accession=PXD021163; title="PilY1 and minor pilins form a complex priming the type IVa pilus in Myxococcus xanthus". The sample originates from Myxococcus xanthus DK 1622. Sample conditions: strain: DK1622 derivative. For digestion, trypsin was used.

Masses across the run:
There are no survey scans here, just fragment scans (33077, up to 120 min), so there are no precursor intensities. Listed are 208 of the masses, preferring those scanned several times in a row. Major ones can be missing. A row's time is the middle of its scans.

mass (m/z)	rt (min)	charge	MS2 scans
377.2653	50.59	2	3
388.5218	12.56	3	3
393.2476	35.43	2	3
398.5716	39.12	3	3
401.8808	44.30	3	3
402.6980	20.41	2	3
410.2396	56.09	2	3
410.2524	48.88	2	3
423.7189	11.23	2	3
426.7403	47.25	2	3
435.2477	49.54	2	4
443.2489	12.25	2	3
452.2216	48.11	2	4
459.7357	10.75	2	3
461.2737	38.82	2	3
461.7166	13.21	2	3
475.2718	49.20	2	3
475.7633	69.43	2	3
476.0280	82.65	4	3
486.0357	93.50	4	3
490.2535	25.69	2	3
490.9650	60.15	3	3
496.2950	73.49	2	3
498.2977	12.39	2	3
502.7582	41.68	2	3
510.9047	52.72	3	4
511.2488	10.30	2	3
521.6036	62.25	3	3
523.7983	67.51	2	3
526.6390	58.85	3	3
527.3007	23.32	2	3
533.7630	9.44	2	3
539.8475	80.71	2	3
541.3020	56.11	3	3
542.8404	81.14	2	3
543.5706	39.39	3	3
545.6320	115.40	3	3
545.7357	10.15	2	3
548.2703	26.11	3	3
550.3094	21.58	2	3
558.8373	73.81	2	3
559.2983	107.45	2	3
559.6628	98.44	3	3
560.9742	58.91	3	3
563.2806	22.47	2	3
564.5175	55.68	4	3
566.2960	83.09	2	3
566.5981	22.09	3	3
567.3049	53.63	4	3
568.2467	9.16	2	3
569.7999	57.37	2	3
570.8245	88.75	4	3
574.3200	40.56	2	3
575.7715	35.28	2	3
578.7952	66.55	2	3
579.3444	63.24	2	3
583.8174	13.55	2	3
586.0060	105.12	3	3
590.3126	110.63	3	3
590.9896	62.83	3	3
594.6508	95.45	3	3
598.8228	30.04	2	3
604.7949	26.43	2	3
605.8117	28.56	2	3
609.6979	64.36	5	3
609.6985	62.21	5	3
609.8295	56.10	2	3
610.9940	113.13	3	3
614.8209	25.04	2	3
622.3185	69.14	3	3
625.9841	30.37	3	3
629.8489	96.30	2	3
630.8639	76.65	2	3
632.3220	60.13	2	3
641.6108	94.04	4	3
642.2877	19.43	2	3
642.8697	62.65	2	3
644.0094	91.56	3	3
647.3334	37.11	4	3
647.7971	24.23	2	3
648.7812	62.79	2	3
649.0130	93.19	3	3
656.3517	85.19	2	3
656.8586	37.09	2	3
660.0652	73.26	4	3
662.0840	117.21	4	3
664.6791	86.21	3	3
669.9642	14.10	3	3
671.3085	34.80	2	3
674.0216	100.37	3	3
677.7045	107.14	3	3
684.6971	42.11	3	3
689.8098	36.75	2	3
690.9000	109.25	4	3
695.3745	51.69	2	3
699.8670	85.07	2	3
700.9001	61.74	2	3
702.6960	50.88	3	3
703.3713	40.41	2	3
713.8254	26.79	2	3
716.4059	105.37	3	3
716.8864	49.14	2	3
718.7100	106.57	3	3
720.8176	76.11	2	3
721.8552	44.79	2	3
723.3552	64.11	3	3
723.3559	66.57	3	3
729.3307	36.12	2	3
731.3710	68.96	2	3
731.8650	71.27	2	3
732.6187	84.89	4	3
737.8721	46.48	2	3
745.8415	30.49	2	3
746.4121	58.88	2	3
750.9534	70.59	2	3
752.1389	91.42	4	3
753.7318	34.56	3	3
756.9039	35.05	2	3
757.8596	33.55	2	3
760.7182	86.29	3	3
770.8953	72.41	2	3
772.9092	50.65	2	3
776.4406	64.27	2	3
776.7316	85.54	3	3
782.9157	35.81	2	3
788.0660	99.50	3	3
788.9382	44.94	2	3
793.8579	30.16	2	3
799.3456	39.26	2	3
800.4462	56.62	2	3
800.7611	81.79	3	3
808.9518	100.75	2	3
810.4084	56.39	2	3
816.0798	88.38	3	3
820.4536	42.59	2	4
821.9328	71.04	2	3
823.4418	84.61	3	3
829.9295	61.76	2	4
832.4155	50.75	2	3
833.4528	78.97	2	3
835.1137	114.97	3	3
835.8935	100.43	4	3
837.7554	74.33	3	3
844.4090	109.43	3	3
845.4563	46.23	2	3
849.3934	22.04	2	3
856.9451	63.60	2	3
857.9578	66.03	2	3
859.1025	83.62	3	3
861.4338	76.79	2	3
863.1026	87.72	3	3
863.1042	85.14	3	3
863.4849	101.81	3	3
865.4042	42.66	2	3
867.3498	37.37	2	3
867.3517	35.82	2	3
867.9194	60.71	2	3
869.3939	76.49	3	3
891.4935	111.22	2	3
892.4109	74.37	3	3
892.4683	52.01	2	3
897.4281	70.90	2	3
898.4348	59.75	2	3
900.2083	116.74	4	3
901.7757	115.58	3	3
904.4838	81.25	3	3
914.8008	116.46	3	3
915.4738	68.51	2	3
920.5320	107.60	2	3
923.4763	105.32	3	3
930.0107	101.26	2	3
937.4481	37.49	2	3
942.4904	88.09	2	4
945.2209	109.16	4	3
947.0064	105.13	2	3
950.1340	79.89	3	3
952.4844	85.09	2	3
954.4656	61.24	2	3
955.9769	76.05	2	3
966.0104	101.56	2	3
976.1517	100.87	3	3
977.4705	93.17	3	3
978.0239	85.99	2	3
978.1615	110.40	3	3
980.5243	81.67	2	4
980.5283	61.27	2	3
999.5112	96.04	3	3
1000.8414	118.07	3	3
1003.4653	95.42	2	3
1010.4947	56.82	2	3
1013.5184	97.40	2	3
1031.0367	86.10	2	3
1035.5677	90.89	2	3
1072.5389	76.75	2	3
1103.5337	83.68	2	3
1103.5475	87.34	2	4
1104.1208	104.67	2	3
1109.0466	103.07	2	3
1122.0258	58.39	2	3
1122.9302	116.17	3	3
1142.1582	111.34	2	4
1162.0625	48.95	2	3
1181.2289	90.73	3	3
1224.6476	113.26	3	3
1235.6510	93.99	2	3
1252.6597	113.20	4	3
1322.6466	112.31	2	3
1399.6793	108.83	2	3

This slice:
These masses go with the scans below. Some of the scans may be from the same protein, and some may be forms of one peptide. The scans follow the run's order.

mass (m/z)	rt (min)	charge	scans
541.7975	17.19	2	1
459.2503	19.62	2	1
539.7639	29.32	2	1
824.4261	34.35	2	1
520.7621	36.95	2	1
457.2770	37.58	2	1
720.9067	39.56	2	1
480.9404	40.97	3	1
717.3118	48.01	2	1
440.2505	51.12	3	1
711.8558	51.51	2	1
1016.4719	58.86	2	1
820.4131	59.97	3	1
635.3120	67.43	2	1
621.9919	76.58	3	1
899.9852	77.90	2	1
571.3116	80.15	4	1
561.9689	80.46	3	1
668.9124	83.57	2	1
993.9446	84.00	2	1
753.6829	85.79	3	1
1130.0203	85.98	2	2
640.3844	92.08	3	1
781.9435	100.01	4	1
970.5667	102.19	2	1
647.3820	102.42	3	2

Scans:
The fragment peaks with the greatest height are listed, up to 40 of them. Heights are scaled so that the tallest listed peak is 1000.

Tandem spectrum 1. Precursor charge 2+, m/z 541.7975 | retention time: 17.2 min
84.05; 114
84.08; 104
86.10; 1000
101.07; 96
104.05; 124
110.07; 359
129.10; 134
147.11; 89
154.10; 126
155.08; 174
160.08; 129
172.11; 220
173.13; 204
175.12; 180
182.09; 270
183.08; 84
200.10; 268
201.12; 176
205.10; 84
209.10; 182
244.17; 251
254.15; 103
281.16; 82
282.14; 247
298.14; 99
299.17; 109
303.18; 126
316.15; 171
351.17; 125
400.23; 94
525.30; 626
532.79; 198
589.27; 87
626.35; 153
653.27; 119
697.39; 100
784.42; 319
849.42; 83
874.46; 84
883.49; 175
Peptide matches:
1. QAVSATPPSPK (confidence 99%)
Matched peaks: 525.30 is y5+, 784.42 is y8+, 182.09 is b2-H2O+, 200.10 is b2+, 244.17 is y2+, 282.14 is b3-NH3+, 172.11 is a2+, 532.79 is precursor-H2O++, 883.49 is y9+, 626.35 is y6+, 129.10 is y1-H2O+, 84.05 is imm Q-NH3, 299.17 is b3+, 84.08 is imm K-NH3, 254.15 is y5-H2O++, 697.39 is y7+, 101.07 is a1+, 147.11 is y1+, 183.08 is b2-NH3+, 281.16 is b3-H2O+

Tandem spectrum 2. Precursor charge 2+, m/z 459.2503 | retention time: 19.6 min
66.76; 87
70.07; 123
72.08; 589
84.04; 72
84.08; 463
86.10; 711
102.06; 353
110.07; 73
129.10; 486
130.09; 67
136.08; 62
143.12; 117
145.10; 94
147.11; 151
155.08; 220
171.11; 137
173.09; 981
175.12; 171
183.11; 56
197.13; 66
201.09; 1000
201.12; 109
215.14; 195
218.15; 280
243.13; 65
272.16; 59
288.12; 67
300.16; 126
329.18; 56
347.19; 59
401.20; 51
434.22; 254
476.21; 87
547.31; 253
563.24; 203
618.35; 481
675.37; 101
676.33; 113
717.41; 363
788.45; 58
Peptide matches:
1. AEVALSEAK (confidence 99%)
Matched peaks: 201.09 is b2+, 173.09 is a2+, 86.10 is imm L/I, 72.08 is imm V, 129.10 is y1-H2O+, 618.35 is y6+, 84.08 is imm K-NH3, 717.41 is y7+, 102.06 is imm E, 218.15 is y2+, 434.22 is y4+, 547.31 is y5+, 147.11 is y1+, 171.11 is internal VA, 300.16 is b3+, 143.12 is internal VA-CO, 201.12 is y2-NH3+, 84.04 is imm E-H2O, 130.09 is y1-NH3+, 288.12 is internal SEA, 272.16 is a3+, 347.19 is y3+, 329.18 is y3-H2O+, 401.20 is internal ALSE

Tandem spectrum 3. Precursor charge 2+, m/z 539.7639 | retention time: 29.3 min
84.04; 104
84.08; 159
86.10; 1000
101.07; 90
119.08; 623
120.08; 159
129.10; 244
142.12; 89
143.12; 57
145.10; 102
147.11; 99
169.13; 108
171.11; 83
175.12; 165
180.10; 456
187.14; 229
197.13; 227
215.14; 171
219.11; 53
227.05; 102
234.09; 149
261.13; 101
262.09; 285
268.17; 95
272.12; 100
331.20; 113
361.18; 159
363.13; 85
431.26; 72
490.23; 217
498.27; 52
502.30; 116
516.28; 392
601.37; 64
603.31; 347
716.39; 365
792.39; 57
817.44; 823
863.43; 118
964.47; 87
Peptide matches:
1. TC[Carbamidomethyl]TLLEGER (confidence 99%)
Matched peaks: 86.10 is imm L/I, 817.44 is y7+, 716.39 is y6+, 603.31 is y5+, 262.09 is b2+, 187.14 is internal TL-CO, 197.13 is internal TL-H2O, 490.23 is y4+, 215.14 is internal TL, 175.12 is y1+, 361.18 is y3+, 234.09 is a2+, 84.04 is imm E-H2O, 363.13 is b3+
Likely co-fragmented peptide: IM[Oxidation]TDVAGNIK, charge 2, m/z 539.28; its peaks: 147.11 is y1+, 261.13 is b2+, 431.26 is y4+, 502.30 is y5+, 601.37 is y6+, 964.47 is y9+

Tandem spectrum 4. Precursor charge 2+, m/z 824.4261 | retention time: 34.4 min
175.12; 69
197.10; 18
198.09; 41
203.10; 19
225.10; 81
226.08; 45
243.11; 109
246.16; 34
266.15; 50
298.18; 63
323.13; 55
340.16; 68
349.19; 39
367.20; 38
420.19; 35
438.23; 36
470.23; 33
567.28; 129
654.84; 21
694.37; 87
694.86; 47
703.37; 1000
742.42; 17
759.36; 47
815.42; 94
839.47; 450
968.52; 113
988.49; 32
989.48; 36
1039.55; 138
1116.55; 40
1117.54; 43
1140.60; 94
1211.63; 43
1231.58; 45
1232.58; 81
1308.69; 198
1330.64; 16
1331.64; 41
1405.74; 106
Peptide matches:
1. QNPPATAEPPLAQASR (confidence 99%)
Matched peaks: 703.37 is y14++, 839.47 is y8+, 1308.69 is y13+, 1039.55 is y10+, 567.28 is internal PPATAE, 968.52 is y9+, 243.11 is b2+, 1405.74 is y14+, 815.42 is precursor-H2O++, 1140.60 is y11+, 694.37 is y14-H2O++, 225.10 is b2-H2O+, 175.12 is y1+, 340.16 is b3+, 323.13 is b3-NH3+, 266.15 is internal PPA, 694.86 is y14-NH3++, 226.08 is b2-NH3+, 1211.63 is y12+, 367.20 is internal PPAT, 438.23 is internal PPATA, 420.19 is b4-NH3+, 470.23 is internal PATAE, 654.84 is y13++, 742.42 is y7+

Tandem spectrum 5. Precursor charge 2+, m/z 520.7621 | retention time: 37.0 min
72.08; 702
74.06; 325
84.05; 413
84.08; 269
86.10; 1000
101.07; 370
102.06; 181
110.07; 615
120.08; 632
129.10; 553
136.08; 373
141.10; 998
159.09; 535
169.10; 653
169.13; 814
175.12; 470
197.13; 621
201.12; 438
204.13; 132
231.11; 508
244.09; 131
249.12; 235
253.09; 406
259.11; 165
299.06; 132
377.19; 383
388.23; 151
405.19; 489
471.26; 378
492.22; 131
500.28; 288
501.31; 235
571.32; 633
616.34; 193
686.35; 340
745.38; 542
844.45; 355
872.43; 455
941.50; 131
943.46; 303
Peptide matches:
1. PAWDAPVER (confidence 99%)
Matched peaks: 141.10 is a2+, 72.08 is imm V, 169.10 is b2+, 571.32 is y5+, 159.09 is imm W, 175.12 is y1+, 872.43 is y7+, 84.05 is imm E-H2O, 686.35 is y6+, 943.46 is y8+, 500.28 is y4+, 102.06 is imm E

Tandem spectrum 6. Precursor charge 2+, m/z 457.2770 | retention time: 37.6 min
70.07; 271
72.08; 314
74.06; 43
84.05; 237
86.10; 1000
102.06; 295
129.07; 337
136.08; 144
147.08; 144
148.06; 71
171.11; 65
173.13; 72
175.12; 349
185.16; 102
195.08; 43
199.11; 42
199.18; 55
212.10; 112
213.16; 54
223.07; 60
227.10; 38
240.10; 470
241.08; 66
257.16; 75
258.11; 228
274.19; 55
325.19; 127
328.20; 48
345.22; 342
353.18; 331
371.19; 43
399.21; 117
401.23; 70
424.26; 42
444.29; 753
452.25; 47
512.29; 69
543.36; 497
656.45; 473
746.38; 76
Peptide matches:
1. EQLVVAVR (confidence 99%)
Matched peaks: 86.10 is imm L/I, 444.29 is y4+, 543.36 is y5+, 656.45 is y6+, 240.10 is b2-H2O+, 175.12 is y1+, 345.22 is y3+, 353.18 is b3-H2O+, 72.08 is imm V, 102.06 is a1+, 84.05 is imm E-H2O, 258.11 is b2+, 185.16 is internal LV-CO, 257.16 is y2-NH3+, 241.08 is b2-NH3+, 171.11 is internal VA, 274.19 is y2+, 213.16 is internal LV, 328.20 is y3-NH3+, 452.25 is b4-H2O+, 371.19 is b3+

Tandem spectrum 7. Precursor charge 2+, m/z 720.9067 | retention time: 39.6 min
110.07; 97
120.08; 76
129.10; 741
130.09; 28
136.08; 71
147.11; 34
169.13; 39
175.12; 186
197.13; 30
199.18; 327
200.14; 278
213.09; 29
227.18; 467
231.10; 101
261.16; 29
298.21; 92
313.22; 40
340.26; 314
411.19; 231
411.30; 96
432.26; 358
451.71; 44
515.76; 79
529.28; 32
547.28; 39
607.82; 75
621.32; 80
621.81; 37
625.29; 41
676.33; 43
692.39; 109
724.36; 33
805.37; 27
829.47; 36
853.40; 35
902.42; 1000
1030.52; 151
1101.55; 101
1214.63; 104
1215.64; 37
Peptide matches:
1. LILAKPEEDSLGR (confidence 99%)
Matched peaks: 902.42 is y8+, 227.18 is b2+, 432.26 is y4+, 199.18 is a2+, 340.26 is b3+, 200.14 is internal AK, 175.12 is y1+, 1030.52 is y9+, 1214.63 is y11+, 1101.55 is y10+, 411.30 is b4+, 298.21 is internal ILA, 515.76 is y9++, 607.82 is y11++, 451.71 is y8++, 676.33 is y6+, 313.22 is internal LAK, 547.28 is y5+, 805.37 is y7+

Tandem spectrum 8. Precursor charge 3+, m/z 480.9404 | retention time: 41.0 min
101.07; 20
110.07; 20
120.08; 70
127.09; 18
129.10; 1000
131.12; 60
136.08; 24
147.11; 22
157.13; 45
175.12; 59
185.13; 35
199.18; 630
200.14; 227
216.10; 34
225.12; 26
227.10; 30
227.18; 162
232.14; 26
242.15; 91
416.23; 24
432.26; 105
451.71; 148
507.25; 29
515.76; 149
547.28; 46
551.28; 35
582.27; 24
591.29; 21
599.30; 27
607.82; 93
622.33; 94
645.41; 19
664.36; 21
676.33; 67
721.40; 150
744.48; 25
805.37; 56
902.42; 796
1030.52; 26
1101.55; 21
The same neutral mass as scan 7, in a different charge state. Shared peaks include that scan's y6+, y7+, y8+, y8++, y9+, y9++, y10+ and y11++.
Peptide matches:
1. LILAKPEEDSLGR (confidence 99%)
Matched peaks: 902.42 is y8+, 199.18 is a2+, 200.14 is internal AK, 227.18 is b2+, 515.76 is y9++, 451.71 is y8++, 432.26 is y4+, 607.82 is y11++, 676.33 is y6+, 175.12 is y1+, 805.37 is y7+, 547.28 is y5+, 157.13 is internal LA-CO, 185.13 is internal LA, 551.28 is y10++, 227.10 is internal PE, 507.25 is y9-NH3++, 232.14 is y2+, 1030.52 is y9+, 1101.55 is y10+, 664.36 is y12++

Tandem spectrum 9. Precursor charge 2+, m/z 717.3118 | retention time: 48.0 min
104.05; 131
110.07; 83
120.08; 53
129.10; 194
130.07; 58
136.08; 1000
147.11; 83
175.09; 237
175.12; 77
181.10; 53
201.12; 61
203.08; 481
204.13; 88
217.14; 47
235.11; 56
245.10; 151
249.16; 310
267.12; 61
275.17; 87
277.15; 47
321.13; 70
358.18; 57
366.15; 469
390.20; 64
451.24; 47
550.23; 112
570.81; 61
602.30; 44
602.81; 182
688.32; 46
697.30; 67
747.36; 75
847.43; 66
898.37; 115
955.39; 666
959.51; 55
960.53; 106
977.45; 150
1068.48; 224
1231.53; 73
Peptide matches:
1. MAYIGSNFC[Carbamidomethyl]DAGK (confidence 99%)
Matched peaks: 136.08 is imm Y, 955.39 is y9+, 203.08 is b2+, 366.15 is b3+, 249.16 is internal YI-CO, 175.09 is a2+, 1068.48 is y10+, 129.10 is y1-H2O+, 104.05 is imm M, 898.37 is y8+, 550.23 is y5+, 204.13 is y2+, 275.17 is y3+, 147.11 is y1+, 1231.53 is y11+, 697.30 is y6+, 390.20 is y4+, 235.11 is internal AY, 120.08 is imm F, 277.15 is internal YI

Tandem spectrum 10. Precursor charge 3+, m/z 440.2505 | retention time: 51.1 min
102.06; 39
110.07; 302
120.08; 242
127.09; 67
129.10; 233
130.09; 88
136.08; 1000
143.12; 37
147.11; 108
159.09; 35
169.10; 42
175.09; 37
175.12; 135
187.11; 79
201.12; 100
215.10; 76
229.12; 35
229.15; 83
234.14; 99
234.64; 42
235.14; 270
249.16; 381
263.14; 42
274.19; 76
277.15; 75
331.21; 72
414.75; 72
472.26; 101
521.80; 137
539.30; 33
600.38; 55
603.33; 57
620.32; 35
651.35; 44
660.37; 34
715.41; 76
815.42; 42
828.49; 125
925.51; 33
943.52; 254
Peptide matches:
1. LYVDLDRPLSK (confidence 99%)
Matched peaks: 136.08 is imm Y, 249.16 is a2+, 235.14 is internal YV-CO, 943.52 is y8+, 129.10 is y1-H2O+, 521.80 is y9++, 828.49 is y7+, 147.11 is y1+, 472.26 is y8++, 201.12 is internal LS, 234.14 is y2+, 130.09 is y1-NH3+, 187.11 is internal VD-CO, 215.10 is internal VD, 715.41 is y6+, 277.15 is b2+, 414.75 is y7++, 603.33 is y10++, 600.38 is y5+, 263.14 is internal YV, 229.12 is internal DL, 925.51 is y8-H2O+

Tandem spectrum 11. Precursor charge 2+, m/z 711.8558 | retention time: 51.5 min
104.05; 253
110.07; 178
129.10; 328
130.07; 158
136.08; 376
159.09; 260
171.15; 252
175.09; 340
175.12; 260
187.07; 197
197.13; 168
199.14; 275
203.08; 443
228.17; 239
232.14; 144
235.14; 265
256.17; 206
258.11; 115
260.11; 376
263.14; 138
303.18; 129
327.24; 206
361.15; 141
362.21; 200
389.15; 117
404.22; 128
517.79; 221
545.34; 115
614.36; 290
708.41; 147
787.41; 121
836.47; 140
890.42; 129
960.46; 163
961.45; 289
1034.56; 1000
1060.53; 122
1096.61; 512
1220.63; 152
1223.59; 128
Peptide matches:
1. MAGEPTQYLTGVR (confidence 99%)
Matched peaks: 1034.56 is y9+, 203.08 is b2+, 136.08 is imm Y, 260.11 is b3+, 175.09 is a2+, 175.12 is y1+, 104.05 is imm M, 517.79 is y9++, 187.07 is internal GE, 1220.63 is y11+, 708.41 is y6+, 361.15 is a4+, 836.47 is y7+, 389.15 is b4+, 258.11 is internal AGE, 545.34 is y5+

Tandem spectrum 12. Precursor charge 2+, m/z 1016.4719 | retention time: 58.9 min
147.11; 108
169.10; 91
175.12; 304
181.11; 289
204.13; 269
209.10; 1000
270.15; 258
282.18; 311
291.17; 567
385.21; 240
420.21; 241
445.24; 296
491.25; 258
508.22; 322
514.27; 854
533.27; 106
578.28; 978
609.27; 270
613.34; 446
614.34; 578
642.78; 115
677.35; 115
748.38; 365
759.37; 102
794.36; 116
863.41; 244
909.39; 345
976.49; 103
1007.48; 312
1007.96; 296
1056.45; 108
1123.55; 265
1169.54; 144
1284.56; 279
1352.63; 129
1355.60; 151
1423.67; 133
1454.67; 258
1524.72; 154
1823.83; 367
Peptide matches:
1. HAGGNATANDFLDAVSAESGK (confidence 99%)
Matched peaks: 209.10 is b2+, 578.28 is y6+, 291.17 is y3+, 1823.83 is y19+, 748.38 is y8+, 909.39 is b10+, 508.22 is b6+, 1007.48 is precursor-H2O++, 1007.96 is precursor-NH3++, 181.11 is a2+, 1284.56 is b13+, 609.27 is b7+, 204.13 is y2+, 1123.55 is y11+, 491.25 is y5+, 1454.67 is b15+, 863.41 is y9+, 420.21 is y4+, 1524.72 is y15+, 1355.60 is b14+, 1169.54 is b12+, 1423.67 is y14+, 1352.63 is y13+, 794.36 is b9+, 642.78 is b13++, 677.35 is y7+, 147.11 is y1+, 1056.45 is b11+, 976.49 is y10+

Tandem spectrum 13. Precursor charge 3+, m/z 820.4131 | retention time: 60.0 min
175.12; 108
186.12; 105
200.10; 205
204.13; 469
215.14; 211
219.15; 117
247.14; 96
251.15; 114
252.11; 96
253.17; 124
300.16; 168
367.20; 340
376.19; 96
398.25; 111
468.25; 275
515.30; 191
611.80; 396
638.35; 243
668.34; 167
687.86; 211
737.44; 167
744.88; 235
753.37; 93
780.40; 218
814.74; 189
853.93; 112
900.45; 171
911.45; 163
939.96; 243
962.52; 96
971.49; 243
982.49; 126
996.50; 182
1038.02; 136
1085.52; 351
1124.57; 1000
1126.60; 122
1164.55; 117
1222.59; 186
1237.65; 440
Peptide matches:
1. IRQPIESANDIHNAFDGITYGK (confidence 99%)
Matched peaks: 1124.57 is b10+, 204.13 is y2+, 1237.65 is b11+, 611.80 is y11++, 1085.52 is y10+, 367.20 is y3+, 468.25 is y4+, 638.35 is y6+, 971.49 is y9+, 939.96 is b17++, 744.88 is b13++, 780.40 is b14++, 687.86 is b12++, 215.14 is internal IT, 814.74 is precursor-NH3+++, 1222.59 is y11+, 996.50 is b18++, 900.45 is y8+, 668.34 is y12++, 737.44 is b6+, 911.45 is b16++, 1038.02 is b19-H2O++, 253.17 is b2-NH3+, 251.15 is internal IH, 853.93 is b15++, 398.25 is b3+, 186.12 is y2-H2O+, 252.11 is internal HN, 753.37 is y7+

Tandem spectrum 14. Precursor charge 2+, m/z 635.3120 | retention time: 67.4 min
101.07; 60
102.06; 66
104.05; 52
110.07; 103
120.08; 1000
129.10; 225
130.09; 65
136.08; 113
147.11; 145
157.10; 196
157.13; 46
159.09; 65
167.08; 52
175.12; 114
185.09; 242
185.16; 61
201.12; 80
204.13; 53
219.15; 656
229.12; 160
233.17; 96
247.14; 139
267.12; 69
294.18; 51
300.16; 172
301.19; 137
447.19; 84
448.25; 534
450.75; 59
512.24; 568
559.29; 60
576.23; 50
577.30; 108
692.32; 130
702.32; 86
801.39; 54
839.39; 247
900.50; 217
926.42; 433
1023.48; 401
Peptide matches:
1. VFPSFDEPGFK (confidence 99%)
Matched peaks: 120.08 is imm F, 219.15 is a2+, 512.24 is y9++, 448.25 is y4+, 926.42 is y8+, 1023.48 is y9+, 839.39 is y7+, 185.09 is internal PS, 129.10 is y1-H2O+, 157.10 is internal PS-CO, 147.11 is y1+, 247.14 is b2+, 692.32 is y6+, 577.30 is y5+, 447.19 is internal PSFD, 102.06 is imm E, 130.09 is y1-NH3+, 559.29 is y5-H2O+, 167.08 is internal PS-H2O, 294.18 is y2+, 576.23 is internal PSFDE

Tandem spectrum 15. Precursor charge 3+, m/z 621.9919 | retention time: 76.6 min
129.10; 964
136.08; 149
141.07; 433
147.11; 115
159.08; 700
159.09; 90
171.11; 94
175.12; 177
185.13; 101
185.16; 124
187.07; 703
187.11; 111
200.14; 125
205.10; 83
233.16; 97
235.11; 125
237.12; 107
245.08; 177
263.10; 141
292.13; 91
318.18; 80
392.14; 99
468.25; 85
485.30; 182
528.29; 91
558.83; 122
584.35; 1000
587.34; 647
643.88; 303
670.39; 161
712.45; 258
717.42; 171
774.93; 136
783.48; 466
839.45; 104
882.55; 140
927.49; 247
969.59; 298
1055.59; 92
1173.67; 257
Peptide matches:
1. GEEDFLGFSVAKPLAAGR (confidence 99%)
Matched peaks: 584.35 is y6+, 187.07 is b2+, 159.08 is a2+, 587.34 is y12++, 783.48 is y8+, 643.88 is y13++, 969.59 is y10+, 712.45 is y7+, 1173.67 is y12+, 485.30 is y10++, 245.08 is internal ED, 175.12 is y1+, 717.42 is y14++, 263.10 is internal DF, 882.55 is y9+, 774.93 is y15++, 235.11 is internal FS, 200.14 is internal AK, 558.83 is y11++, 187.11 is internal SV, 839.45 is y16++, 185.13 is internal LA, 392.14 is internal EDF, 171.11 is internal LG, 292.13 is internal GFS, 205.10 is internal GF, 318.18 is internal FLG

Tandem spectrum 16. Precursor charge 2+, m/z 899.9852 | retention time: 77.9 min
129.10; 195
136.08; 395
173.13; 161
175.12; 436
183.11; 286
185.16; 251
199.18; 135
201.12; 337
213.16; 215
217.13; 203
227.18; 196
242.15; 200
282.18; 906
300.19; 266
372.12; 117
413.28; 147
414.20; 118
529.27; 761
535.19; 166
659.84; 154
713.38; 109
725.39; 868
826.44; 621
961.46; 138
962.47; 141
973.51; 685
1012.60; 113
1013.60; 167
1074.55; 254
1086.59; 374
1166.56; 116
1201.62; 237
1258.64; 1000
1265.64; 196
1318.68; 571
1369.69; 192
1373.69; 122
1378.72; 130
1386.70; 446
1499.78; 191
Peptide matches:
1. VTVLQGDLFTPVPAGER (confidence 99%)
Matched peaks: 1258.64 is y12+, 282.18 is b3-H2O+, 725.39 is y7+, 529.27 is y5+, 973.51 is y9+, 826.44 is y8+, 1386.70 is y13+, 175.12 is y1+, 1086.59 is y10+, 201.12 is b2+, 183.11 is b2-H2O+, 300.19 is b3+, 185.16 is internal VL-CO, 1201.62 is y11+, 213.16 is internal VL, 242.15 is internal LQ, 1369.69 is y13-NH3+, 1499.78 is y14+, 173.13 is a2+, 413.28 is b4+, 414.20 is internal LQGD, 713.38 is b7+

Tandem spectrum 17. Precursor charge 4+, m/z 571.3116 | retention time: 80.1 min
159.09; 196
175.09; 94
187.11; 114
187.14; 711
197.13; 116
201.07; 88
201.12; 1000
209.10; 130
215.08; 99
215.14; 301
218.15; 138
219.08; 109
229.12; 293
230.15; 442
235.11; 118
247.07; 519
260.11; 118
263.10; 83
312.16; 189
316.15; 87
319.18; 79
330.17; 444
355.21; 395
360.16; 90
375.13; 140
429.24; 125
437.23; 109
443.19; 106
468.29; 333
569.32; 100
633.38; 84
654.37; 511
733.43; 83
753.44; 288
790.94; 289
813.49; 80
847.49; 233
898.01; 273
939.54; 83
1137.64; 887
Peptide matches:
1. GAMDITLDVTKPTSVVWLHAK (confidence 99%)
Matched peaks: 201.12 is y2-NH3+, 1137.64 is y10+, 187.14 is internal IT-CO, 247.07 is internal MD, 654.37 is y5+, 330.17 is internal DIT, 230.15 is internal TK, 355.21 is y3+, 468.29 is y4+, 215.14 is internal IT, 229.12 is internal DI, 790.94 is y14++, 753.44 is y6+, 898.01 is y16++, 847.49 is y15++, 159.09 is imm W, 312.16 is internal DIT-H2O, 375.13 is b4+, 218.15 is y2+, 209.10 is internal HA, 429.24 is internal TLDV, 260.11 is b3+, 197.13 is internal IT-H2O, 187.11 is internal SV, 219.08 is internal MD-CO, 437.23 is internal WLH, 569.32 is y10++, 360.16 is internal MDI, 316.15 is internal DVT, 633.38 is y11++, 939.54 is y8+, 733.43 is y13++, 319.18 is y5-NH3++

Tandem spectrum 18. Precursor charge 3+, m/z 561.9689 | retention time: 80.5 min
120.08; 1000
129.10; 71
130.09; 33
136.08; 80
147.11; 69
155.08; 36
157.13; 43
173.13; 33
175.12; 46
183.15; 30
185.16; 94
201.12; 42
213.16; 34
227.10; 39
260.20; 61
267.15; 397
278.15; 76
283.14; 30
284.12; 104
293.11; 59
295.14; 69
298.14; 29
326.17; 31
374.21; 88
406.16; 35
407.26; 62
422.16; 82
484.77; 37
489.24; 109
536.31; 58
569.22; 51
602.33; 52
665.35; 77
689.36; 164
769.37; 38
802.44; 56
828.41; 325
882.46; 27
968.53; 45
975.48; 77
Peptide matches:
1. LVGDSPEALLSLDAAGR (confidence 99%)
Matched peaks: 689.36 is y7+, 489.24 is y5+, 185.16 is a2+, 374.21 is y4+, 802.44 is y8+, 602.33 is y6+, 175.12 is y1+, 769.37 is b8+, 213.16 is b2+, 882.46 is b9+
Likely co-fragmented peptide: FFYEEFLK, charge 2, m/z 561.78; its peaks: 147.11 is y1+, 260.20 is y2+, 295.14 is b2+, 407.26 is y3+, 536.31 is y4+, 665.35 is y5+, 828.41 is y6+, 975.48 is y7+

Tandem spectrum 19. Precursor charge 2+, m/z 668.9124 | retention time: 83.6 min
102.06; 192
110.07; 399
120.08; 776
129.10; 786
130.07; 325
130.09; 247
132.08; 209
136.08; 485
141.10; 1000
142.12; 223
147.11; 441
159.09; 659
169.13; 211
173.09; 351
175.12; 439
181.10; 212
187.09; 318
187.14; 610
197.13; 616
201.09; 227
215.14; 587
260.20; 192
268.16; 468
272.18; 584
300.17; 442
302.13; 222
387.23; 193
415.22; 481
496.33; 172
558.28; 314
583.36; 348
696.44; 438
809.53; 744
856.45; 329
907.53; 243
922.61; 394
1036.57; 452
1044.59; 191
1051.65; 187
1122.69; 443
Peptide matches:
1. LTAEILLSHVLK (confidence 99%)
Matched peaks: 129.10 is y1-H2O+, 809.53 is y7+, 197.13 is b2-H2O+, 187.14 is a2+, 215.14 is b2+, 415.22 is b4+, 268.16 is b3-H2O+, 1122.69 is y10+, 147.11 is y1+, 696.44 is y6+, 110.07 is imm H, 922.61 is y8+, 173.09 is internal TA, 583.36 is y5+, 130.09 is y1-NH3+, 201.09 is internal AE, 302.13 is internal TAE, 387.23 is a4+, 102.06 is imm E, 260.20 is y2+, 1051.65 is y9+, 496.33 is y4+

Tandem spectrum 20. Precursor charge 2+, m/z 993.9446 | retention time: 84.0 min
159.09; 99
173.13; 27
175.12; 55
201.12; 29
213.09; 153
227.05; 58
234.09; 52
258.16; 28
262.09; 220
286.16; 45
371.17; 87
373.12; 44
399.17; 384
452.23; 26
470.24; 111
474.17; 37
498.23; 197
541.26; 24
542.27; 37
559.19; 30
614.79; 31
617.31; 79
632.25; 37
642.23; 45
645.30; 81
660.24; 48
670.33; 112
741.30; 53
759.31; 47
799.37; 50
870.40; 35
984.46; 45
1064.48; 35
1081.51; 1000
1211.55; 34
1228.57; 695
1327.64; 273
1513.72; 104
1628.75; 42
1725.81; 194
Peptide matches:
1. TC[Carbamidomethyl]PDWVFPNAEGAGYFR (confidence 99%)
Matched peaks: 1081.51 is y10+, 1228.57 is y11+, 399.17 is internal PDW, 1327.64 is y12+, 262.09 is b2+, 498.23 is internal PDWV, 1725.81 is y15+, 213.09 is internal PD, 670.33 is y6+, 1513.72 is y13+, 159.09 is imm W, 645.30 is internal PDWVF, 175.12 is y1+, 741.30 is b6-H2O+, 234.09 is a2+, 799.37 is y7+, 660.24 is b5+, 759.31 is b6+, 286.16 is internal WV, 984.46 is y9+, 642.23 is b5-H2O+, 373.12 is internal C[Carbamidomethyl]PD, 1628.75 is y14+, 542.27 is y4+, 474.17 is b4+, 632.25 is a5+, 870.40 is y8+, 1064.48 is y10-NH3+, 1211.55 is y11-NH3+, 614.79 is y11++, 559.19 is internal C[Carbamidomethyl]PDW, 258.16 is internal WV-CO, 541.26 is y10++

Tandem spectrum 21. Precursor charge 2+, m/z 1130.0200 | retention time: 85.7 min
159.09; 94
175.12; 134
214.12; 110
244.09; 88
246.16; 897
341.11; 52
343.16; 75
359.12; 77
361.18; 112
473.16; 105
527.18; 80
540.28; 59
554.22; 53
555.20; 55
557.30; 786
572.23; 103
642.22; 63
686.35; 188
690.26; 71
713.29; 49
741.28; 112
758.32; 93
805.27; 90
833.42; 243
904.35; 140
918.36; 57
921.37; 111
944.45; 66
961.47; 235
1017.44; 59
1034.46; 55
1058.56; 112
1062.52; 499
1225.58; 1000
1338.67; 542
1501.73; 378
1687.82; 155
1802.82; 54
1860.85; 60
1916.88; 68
Peptide matches:
1. VNEGGDWYIYTQFEPVDAR (confidence 99%)
Matched peaks: 1225.58 is y10+, 246.16 is y2+, 557.30 is y5+, 1338.67 is y11+, 1062.52 is y9+, 1501.73 is y12+, 833.42 is y7+, 961.47 is y8+, 686.35 is y6+, 1687.82 is y13+, 904.35 is b8-NH3+, 175.12 is y1+, 741.28 is b7-NH3+, 361.18 is y3+, 921.37 is b8+, 214.12 is b2+, 572.23 is b6+, 159.09 is imm W, 244.09 is internal NE, 343.16 is b3+, 1916.88 is y16+, 944.45 is y8-NH3+, 1017.44 is b9-NH3+, 540.28 is y5-NH3+, 1034.46 is b9+, 555.20 is b6-NH3+, 1802.82 is y14+, 554.22 is b6-H2O+

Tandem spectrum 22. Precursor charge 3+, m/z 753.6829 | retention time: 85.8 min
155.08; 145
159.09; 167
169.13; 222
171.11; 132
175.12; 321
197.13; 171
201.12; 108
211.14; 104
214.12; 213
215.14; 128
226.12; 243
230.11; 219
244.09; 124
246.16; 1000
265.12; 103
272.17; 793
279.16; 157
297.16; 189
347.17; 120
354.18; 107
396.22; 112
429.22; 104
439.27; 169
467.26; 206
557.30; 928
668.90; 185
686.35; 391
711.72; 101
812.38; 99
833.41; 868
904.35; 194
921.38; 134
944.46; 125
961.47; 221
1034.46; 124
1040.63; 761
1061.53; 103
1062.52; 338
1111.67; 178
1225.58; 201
The same neutral mass as scan 21, at another charge and at about the same time. The peaks in common include that scan's y1+, y2+, y5+, y6+, y7+, y8+, y9+ and y10+.
Peptide matches:
1. VNEGGDWYIYTQFEPVDAR (confidence 99%)
Matched peaks: 246.16 is y2+, 557.30 is y5+, 833.41 is y7+, 686.35 is y6+, 1062.52 is y9+, 175.12 is y1+, 169.13 is internal PV-CO, 961.47 is y8+, 230.11 is internal TQ, 214.12 is b2+, 1225.58 is y10+, 904.35 is b8-NH3+, 197.13 is internal PV, 159.09 is imm W, 279.16 is y5++, 921.38 is b8+, 944.46 is y8-NH3+, 244.09 is internal NE, 1034.46 is b9+, 265.12 is internal YT

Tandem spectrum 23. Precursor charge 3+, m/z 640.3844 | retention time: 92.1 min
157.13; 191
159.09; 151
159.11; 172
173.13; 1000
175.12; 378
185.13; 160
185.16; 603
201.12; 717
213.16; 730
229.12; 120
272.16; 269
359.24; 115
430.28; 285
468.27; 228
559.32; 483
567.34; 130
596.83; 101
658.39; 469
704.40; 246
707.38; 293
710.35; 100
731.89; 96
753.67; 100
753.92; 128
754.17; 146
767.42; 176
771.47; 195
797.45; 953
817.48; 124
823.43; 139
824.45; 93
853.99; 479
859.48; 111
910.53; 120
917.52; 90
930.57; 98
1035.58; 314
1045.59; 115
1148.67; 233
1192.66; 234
Peptide matches:
1. VLIPRPETELLVEAALR (confidence 99%)
Matched peaks: 797.45 is y14++, 213.16 is b2+, 201.12 is internal VE-CO, 185.16 is a2+, 559.32 is y5+, 853.99 is y15++, 658.39 is y6+, 175.12 is y1+, 1035.58 is b9+, 430.28 is y4+, 1148.67 is b10+, 771.47 is y7+, 157.13 is internal AL-CO, 185.13 is internal AL, 910.53 is y16++, 229.12 is internal VE, 359.24 is y3+, 710.35 is internal PRPETE

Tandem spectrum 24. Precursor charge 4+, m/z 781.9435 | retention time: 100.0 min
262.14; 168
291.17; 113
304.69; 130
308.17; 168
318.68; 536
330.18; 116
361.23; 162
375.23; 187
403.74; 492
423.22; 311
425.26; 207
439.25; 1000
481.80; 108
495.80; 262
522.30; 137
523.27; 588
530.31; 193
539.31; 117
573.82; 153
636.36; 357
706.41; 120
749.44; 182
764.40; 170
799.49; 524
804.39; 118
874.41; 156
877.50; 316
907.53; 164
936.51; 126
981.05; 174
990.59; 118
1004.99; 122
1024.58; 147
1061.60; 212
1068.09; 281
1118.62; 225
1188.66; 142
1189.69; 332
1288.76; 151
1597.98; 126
Peptide matches:
1. TRQHLIGALSSFTDPVLVKQNLALVFEK (confidence 99%)
Matched peaks: 439.25 is b8++, 523.27 is b4+, 318.68 is b5++, 799.49 is y14++, 403.74 is b7++, 636.36 is b5+, 1189.69 is y10+, 877.50 is b8+, 423.22 is y3+, 1068.09 is y19++, 495.80 is b9++, 1061.60 is y9+, 530.31 is b10-H2O++, 375.23 is b6++, 749.44 is b6+, 981.05 is y17++, 764.40 is b14++, 262.14 is b4++, 907.53 is y16++, 573.82 is b11-H2O++, 1288.76 is y11+, 1024.58 is y18++, 1188.66 is y22++, 1597.98 is y14+, 706.41 is y6+, 990.59 is b9+, 539.31 is b10++

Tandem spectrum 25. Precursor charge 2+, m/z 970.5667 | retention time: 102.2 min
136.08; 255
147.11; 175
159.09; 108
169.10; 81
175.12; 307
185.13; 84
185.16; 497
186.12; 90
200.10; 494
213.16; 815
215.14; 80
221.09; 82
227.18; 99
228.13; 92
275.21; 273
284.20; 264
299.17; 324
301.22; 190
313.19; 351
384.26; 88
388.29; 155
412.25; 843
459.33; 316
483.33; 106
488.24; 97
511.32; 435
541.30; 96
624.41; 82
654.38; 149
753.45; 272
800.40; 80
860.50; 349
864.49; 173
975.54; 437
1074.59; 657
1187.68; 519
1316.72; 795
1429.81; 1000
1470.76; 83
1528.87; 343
Peptide matches:
1. VLAQVLEIVDQC[Carbamidomethyl]IALKK (confidence 99%)
Matched peaks: 1429.81 is y12+, 412.25 is b4+, 213.16 is b2+, 1316.72 is y11+, 1074.59 is y9+, 1187.68 is y10+, 185.16 is a2+, 200.10 is internal AQ, 975.54 is y8+, 511.32 is b5+, 313.19 is internal LAQ, 860.50 is y7+, 1528.87 is y13+, 299.17 is internal AQV, 459.33 is y4+, 275.21 is y2+, 753.45 is b7+, 284.20 is b3+, 147.11 is y1+, 864.49 is y15++, 388.29 is y3+, 483.33 is a5+, 228.13 is internal QV, 384.26 is a4+, 185.13 is internal LA, 624.41 is b6+

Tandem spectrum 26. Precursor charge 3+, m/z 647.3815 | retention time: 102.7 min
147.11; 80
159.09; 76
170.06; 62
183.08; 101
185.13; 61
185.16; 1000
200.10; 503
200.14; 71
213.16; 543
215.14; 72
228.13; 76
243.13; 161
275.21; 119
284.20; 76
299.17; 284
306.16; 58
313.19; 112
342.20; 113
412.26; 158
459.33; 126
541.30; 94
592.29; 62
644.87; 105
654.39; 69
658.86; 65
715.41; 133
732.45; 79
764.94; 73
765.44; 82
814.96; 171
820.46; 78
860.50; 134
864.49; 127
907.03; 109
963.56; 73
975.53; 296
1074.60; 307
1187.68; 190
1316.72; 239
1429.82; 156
The same neutral mass as scan 25, in a different charge state and at about the same time. The peaks in common include scan 25's y4+, y7+, y8+, y9+, y10+, y11+, y12+ and y15++.
Peptide matches:
1. VLAQVLEIVDQC[Carbamidomethyl]IALKK (confidence 99%)
Matched peaks: 185.16 is a2+, 213.16 is b2+, 200.10 is internal AQ, 1074.60 is y9+, 975.53 is y8+, 299.17 is internal AQV, 1316.72 is y11+, 1187.68 is y10+, 243.13 is internal LE, 412.26 is b4+, 1429.82 is y12+, 860.50 is y7+, 715.41 is y12++, 864.49 is y15++, 459.33 is y4+, 275.21 is y2+, 342.20 is internal VLE, 313.19 is internal LAQ, 765.44 is y13++ 13C, 147.11 is y1+, 732.45 is y6+, 820.46 is y14-NH3++, 228.13 is internal QV, 284.20 is b3+, 764.94 is y13++, 215.14 is internal LE-CO, 200.14 is internal QV-CO, 658.86 is y11++, 185.13 is internal LA

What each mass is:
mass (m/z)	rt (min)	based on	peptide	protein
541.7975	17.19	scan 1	QAVSATPPSPK	Aminopeptidase (Q1CWF2)
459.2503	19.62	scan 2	AEVALSEAK	Aminopeptidase (Q1CWF2)
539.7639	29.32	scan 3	TC[Carbamidomethyl]TLLEGER	Aminopeptidase (Q1CWF2)
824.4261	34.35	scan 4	QNPPATAEPPLAQASR	Aminopeptidase (Q1CWF2)
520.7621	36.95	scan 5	PAWDAPVER	Aminopeptidase (Q1CWF2)
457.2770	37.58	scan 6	EQLVVAVR	Aminopeptidase (Q1CWF2)
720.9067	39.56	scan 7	LILAKPEEDSLGR	Aminopeptidase (Q1CWF2)
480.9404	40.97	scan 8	LILAKPEEDSLGR	Aminopeptidase (Q1CWF2)
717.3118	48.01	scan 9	MAYIGSNFC[Carbamidomethyl]DAGK	Aminopeptidase (Q1CWF2)
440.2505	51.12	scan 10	LYVDLDRPLSK	prmC
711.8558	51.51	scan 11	MAGEPTQYLTGVR	prmC
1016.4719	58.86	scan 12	HAGGNATANDFLDAVSAESGK	Aminopeptidase (Q1CWF2)
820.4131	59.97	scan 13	IRQPIESANDIHNAFDGITYGK	Aminopeptidase (Q1CWF2)
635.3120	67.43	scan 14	VFPSFDEPGFK	Aminopeptidase (Q1CWF2)
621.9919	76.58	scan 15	GEEDFLGFSVAKPLAAGR	Aminopeptidase (Q1CWF2)
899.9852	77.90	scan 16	VTVLQGDLFTPVPAGER	prmC
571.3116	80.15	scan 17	GAMDITLDVTKPTSVVWLHAK	Aminopeptidase (Q1CWF2)
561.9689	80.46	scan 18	LVGDSPEALLSLDAAGR	Aminopeptidase (Q1CWF2)
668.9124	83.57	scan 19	LTAEILLSHVLK	prmC
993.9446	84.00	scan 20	TC[Carbamidomethyl]PDWVFPNAEGAGYFR	Aminopeptidase (Q1CWF2)
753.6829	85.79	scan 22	VNEGGDWYIYTQFEPVDAR	Aminopeptidase (Q1CWF2)
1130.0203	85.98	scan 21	VNEGGDWYIYTQFEPVDAR	Aminopeptidase (Q1CWF2)
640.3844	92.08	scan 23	VLIPRPETELLVEAALR	prmC
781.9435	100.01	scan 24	TRQHLIGALSSFTDPVLVKQNLALVFEK	Aminopeptidase (Q1CWF2)
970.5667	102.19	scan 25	VLAQVLEIVDQC[Carbamidomethyl]IALKK	Aminopeptidase (Q1CWF2)
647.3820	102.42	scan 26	VLAQVLEIVDQC[Carbamidomethyl]IALKK	Aminopeptidase (Q1CWF2)

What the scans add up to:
- Scans 1, 2, 3, 4, 5, 6, 7, 8, 9, 12, 13, 14, 15, 17, 18, 20, 21, 22, 24, 25 and 26: 18 peptides of Aminopeptidase (MXAN_7158, Q1CWF2). These scans cover residues 23-49, 76-96, 119-136, 158-176, 178-188, 320-332, 381-389, 408-429, 457-477, 545-579, 750-757, 764-791, 826-855 and 876-892 of its 917 residues.
- Scans 10, 11, 16, 19 and 23: 5 peptides of Release factor glutamine methyltransferase (prmC, Q1D2Q8). These scans cover residues 29-40, 46-56, 70-82, 95-111 and 170-186 of its 293 residues.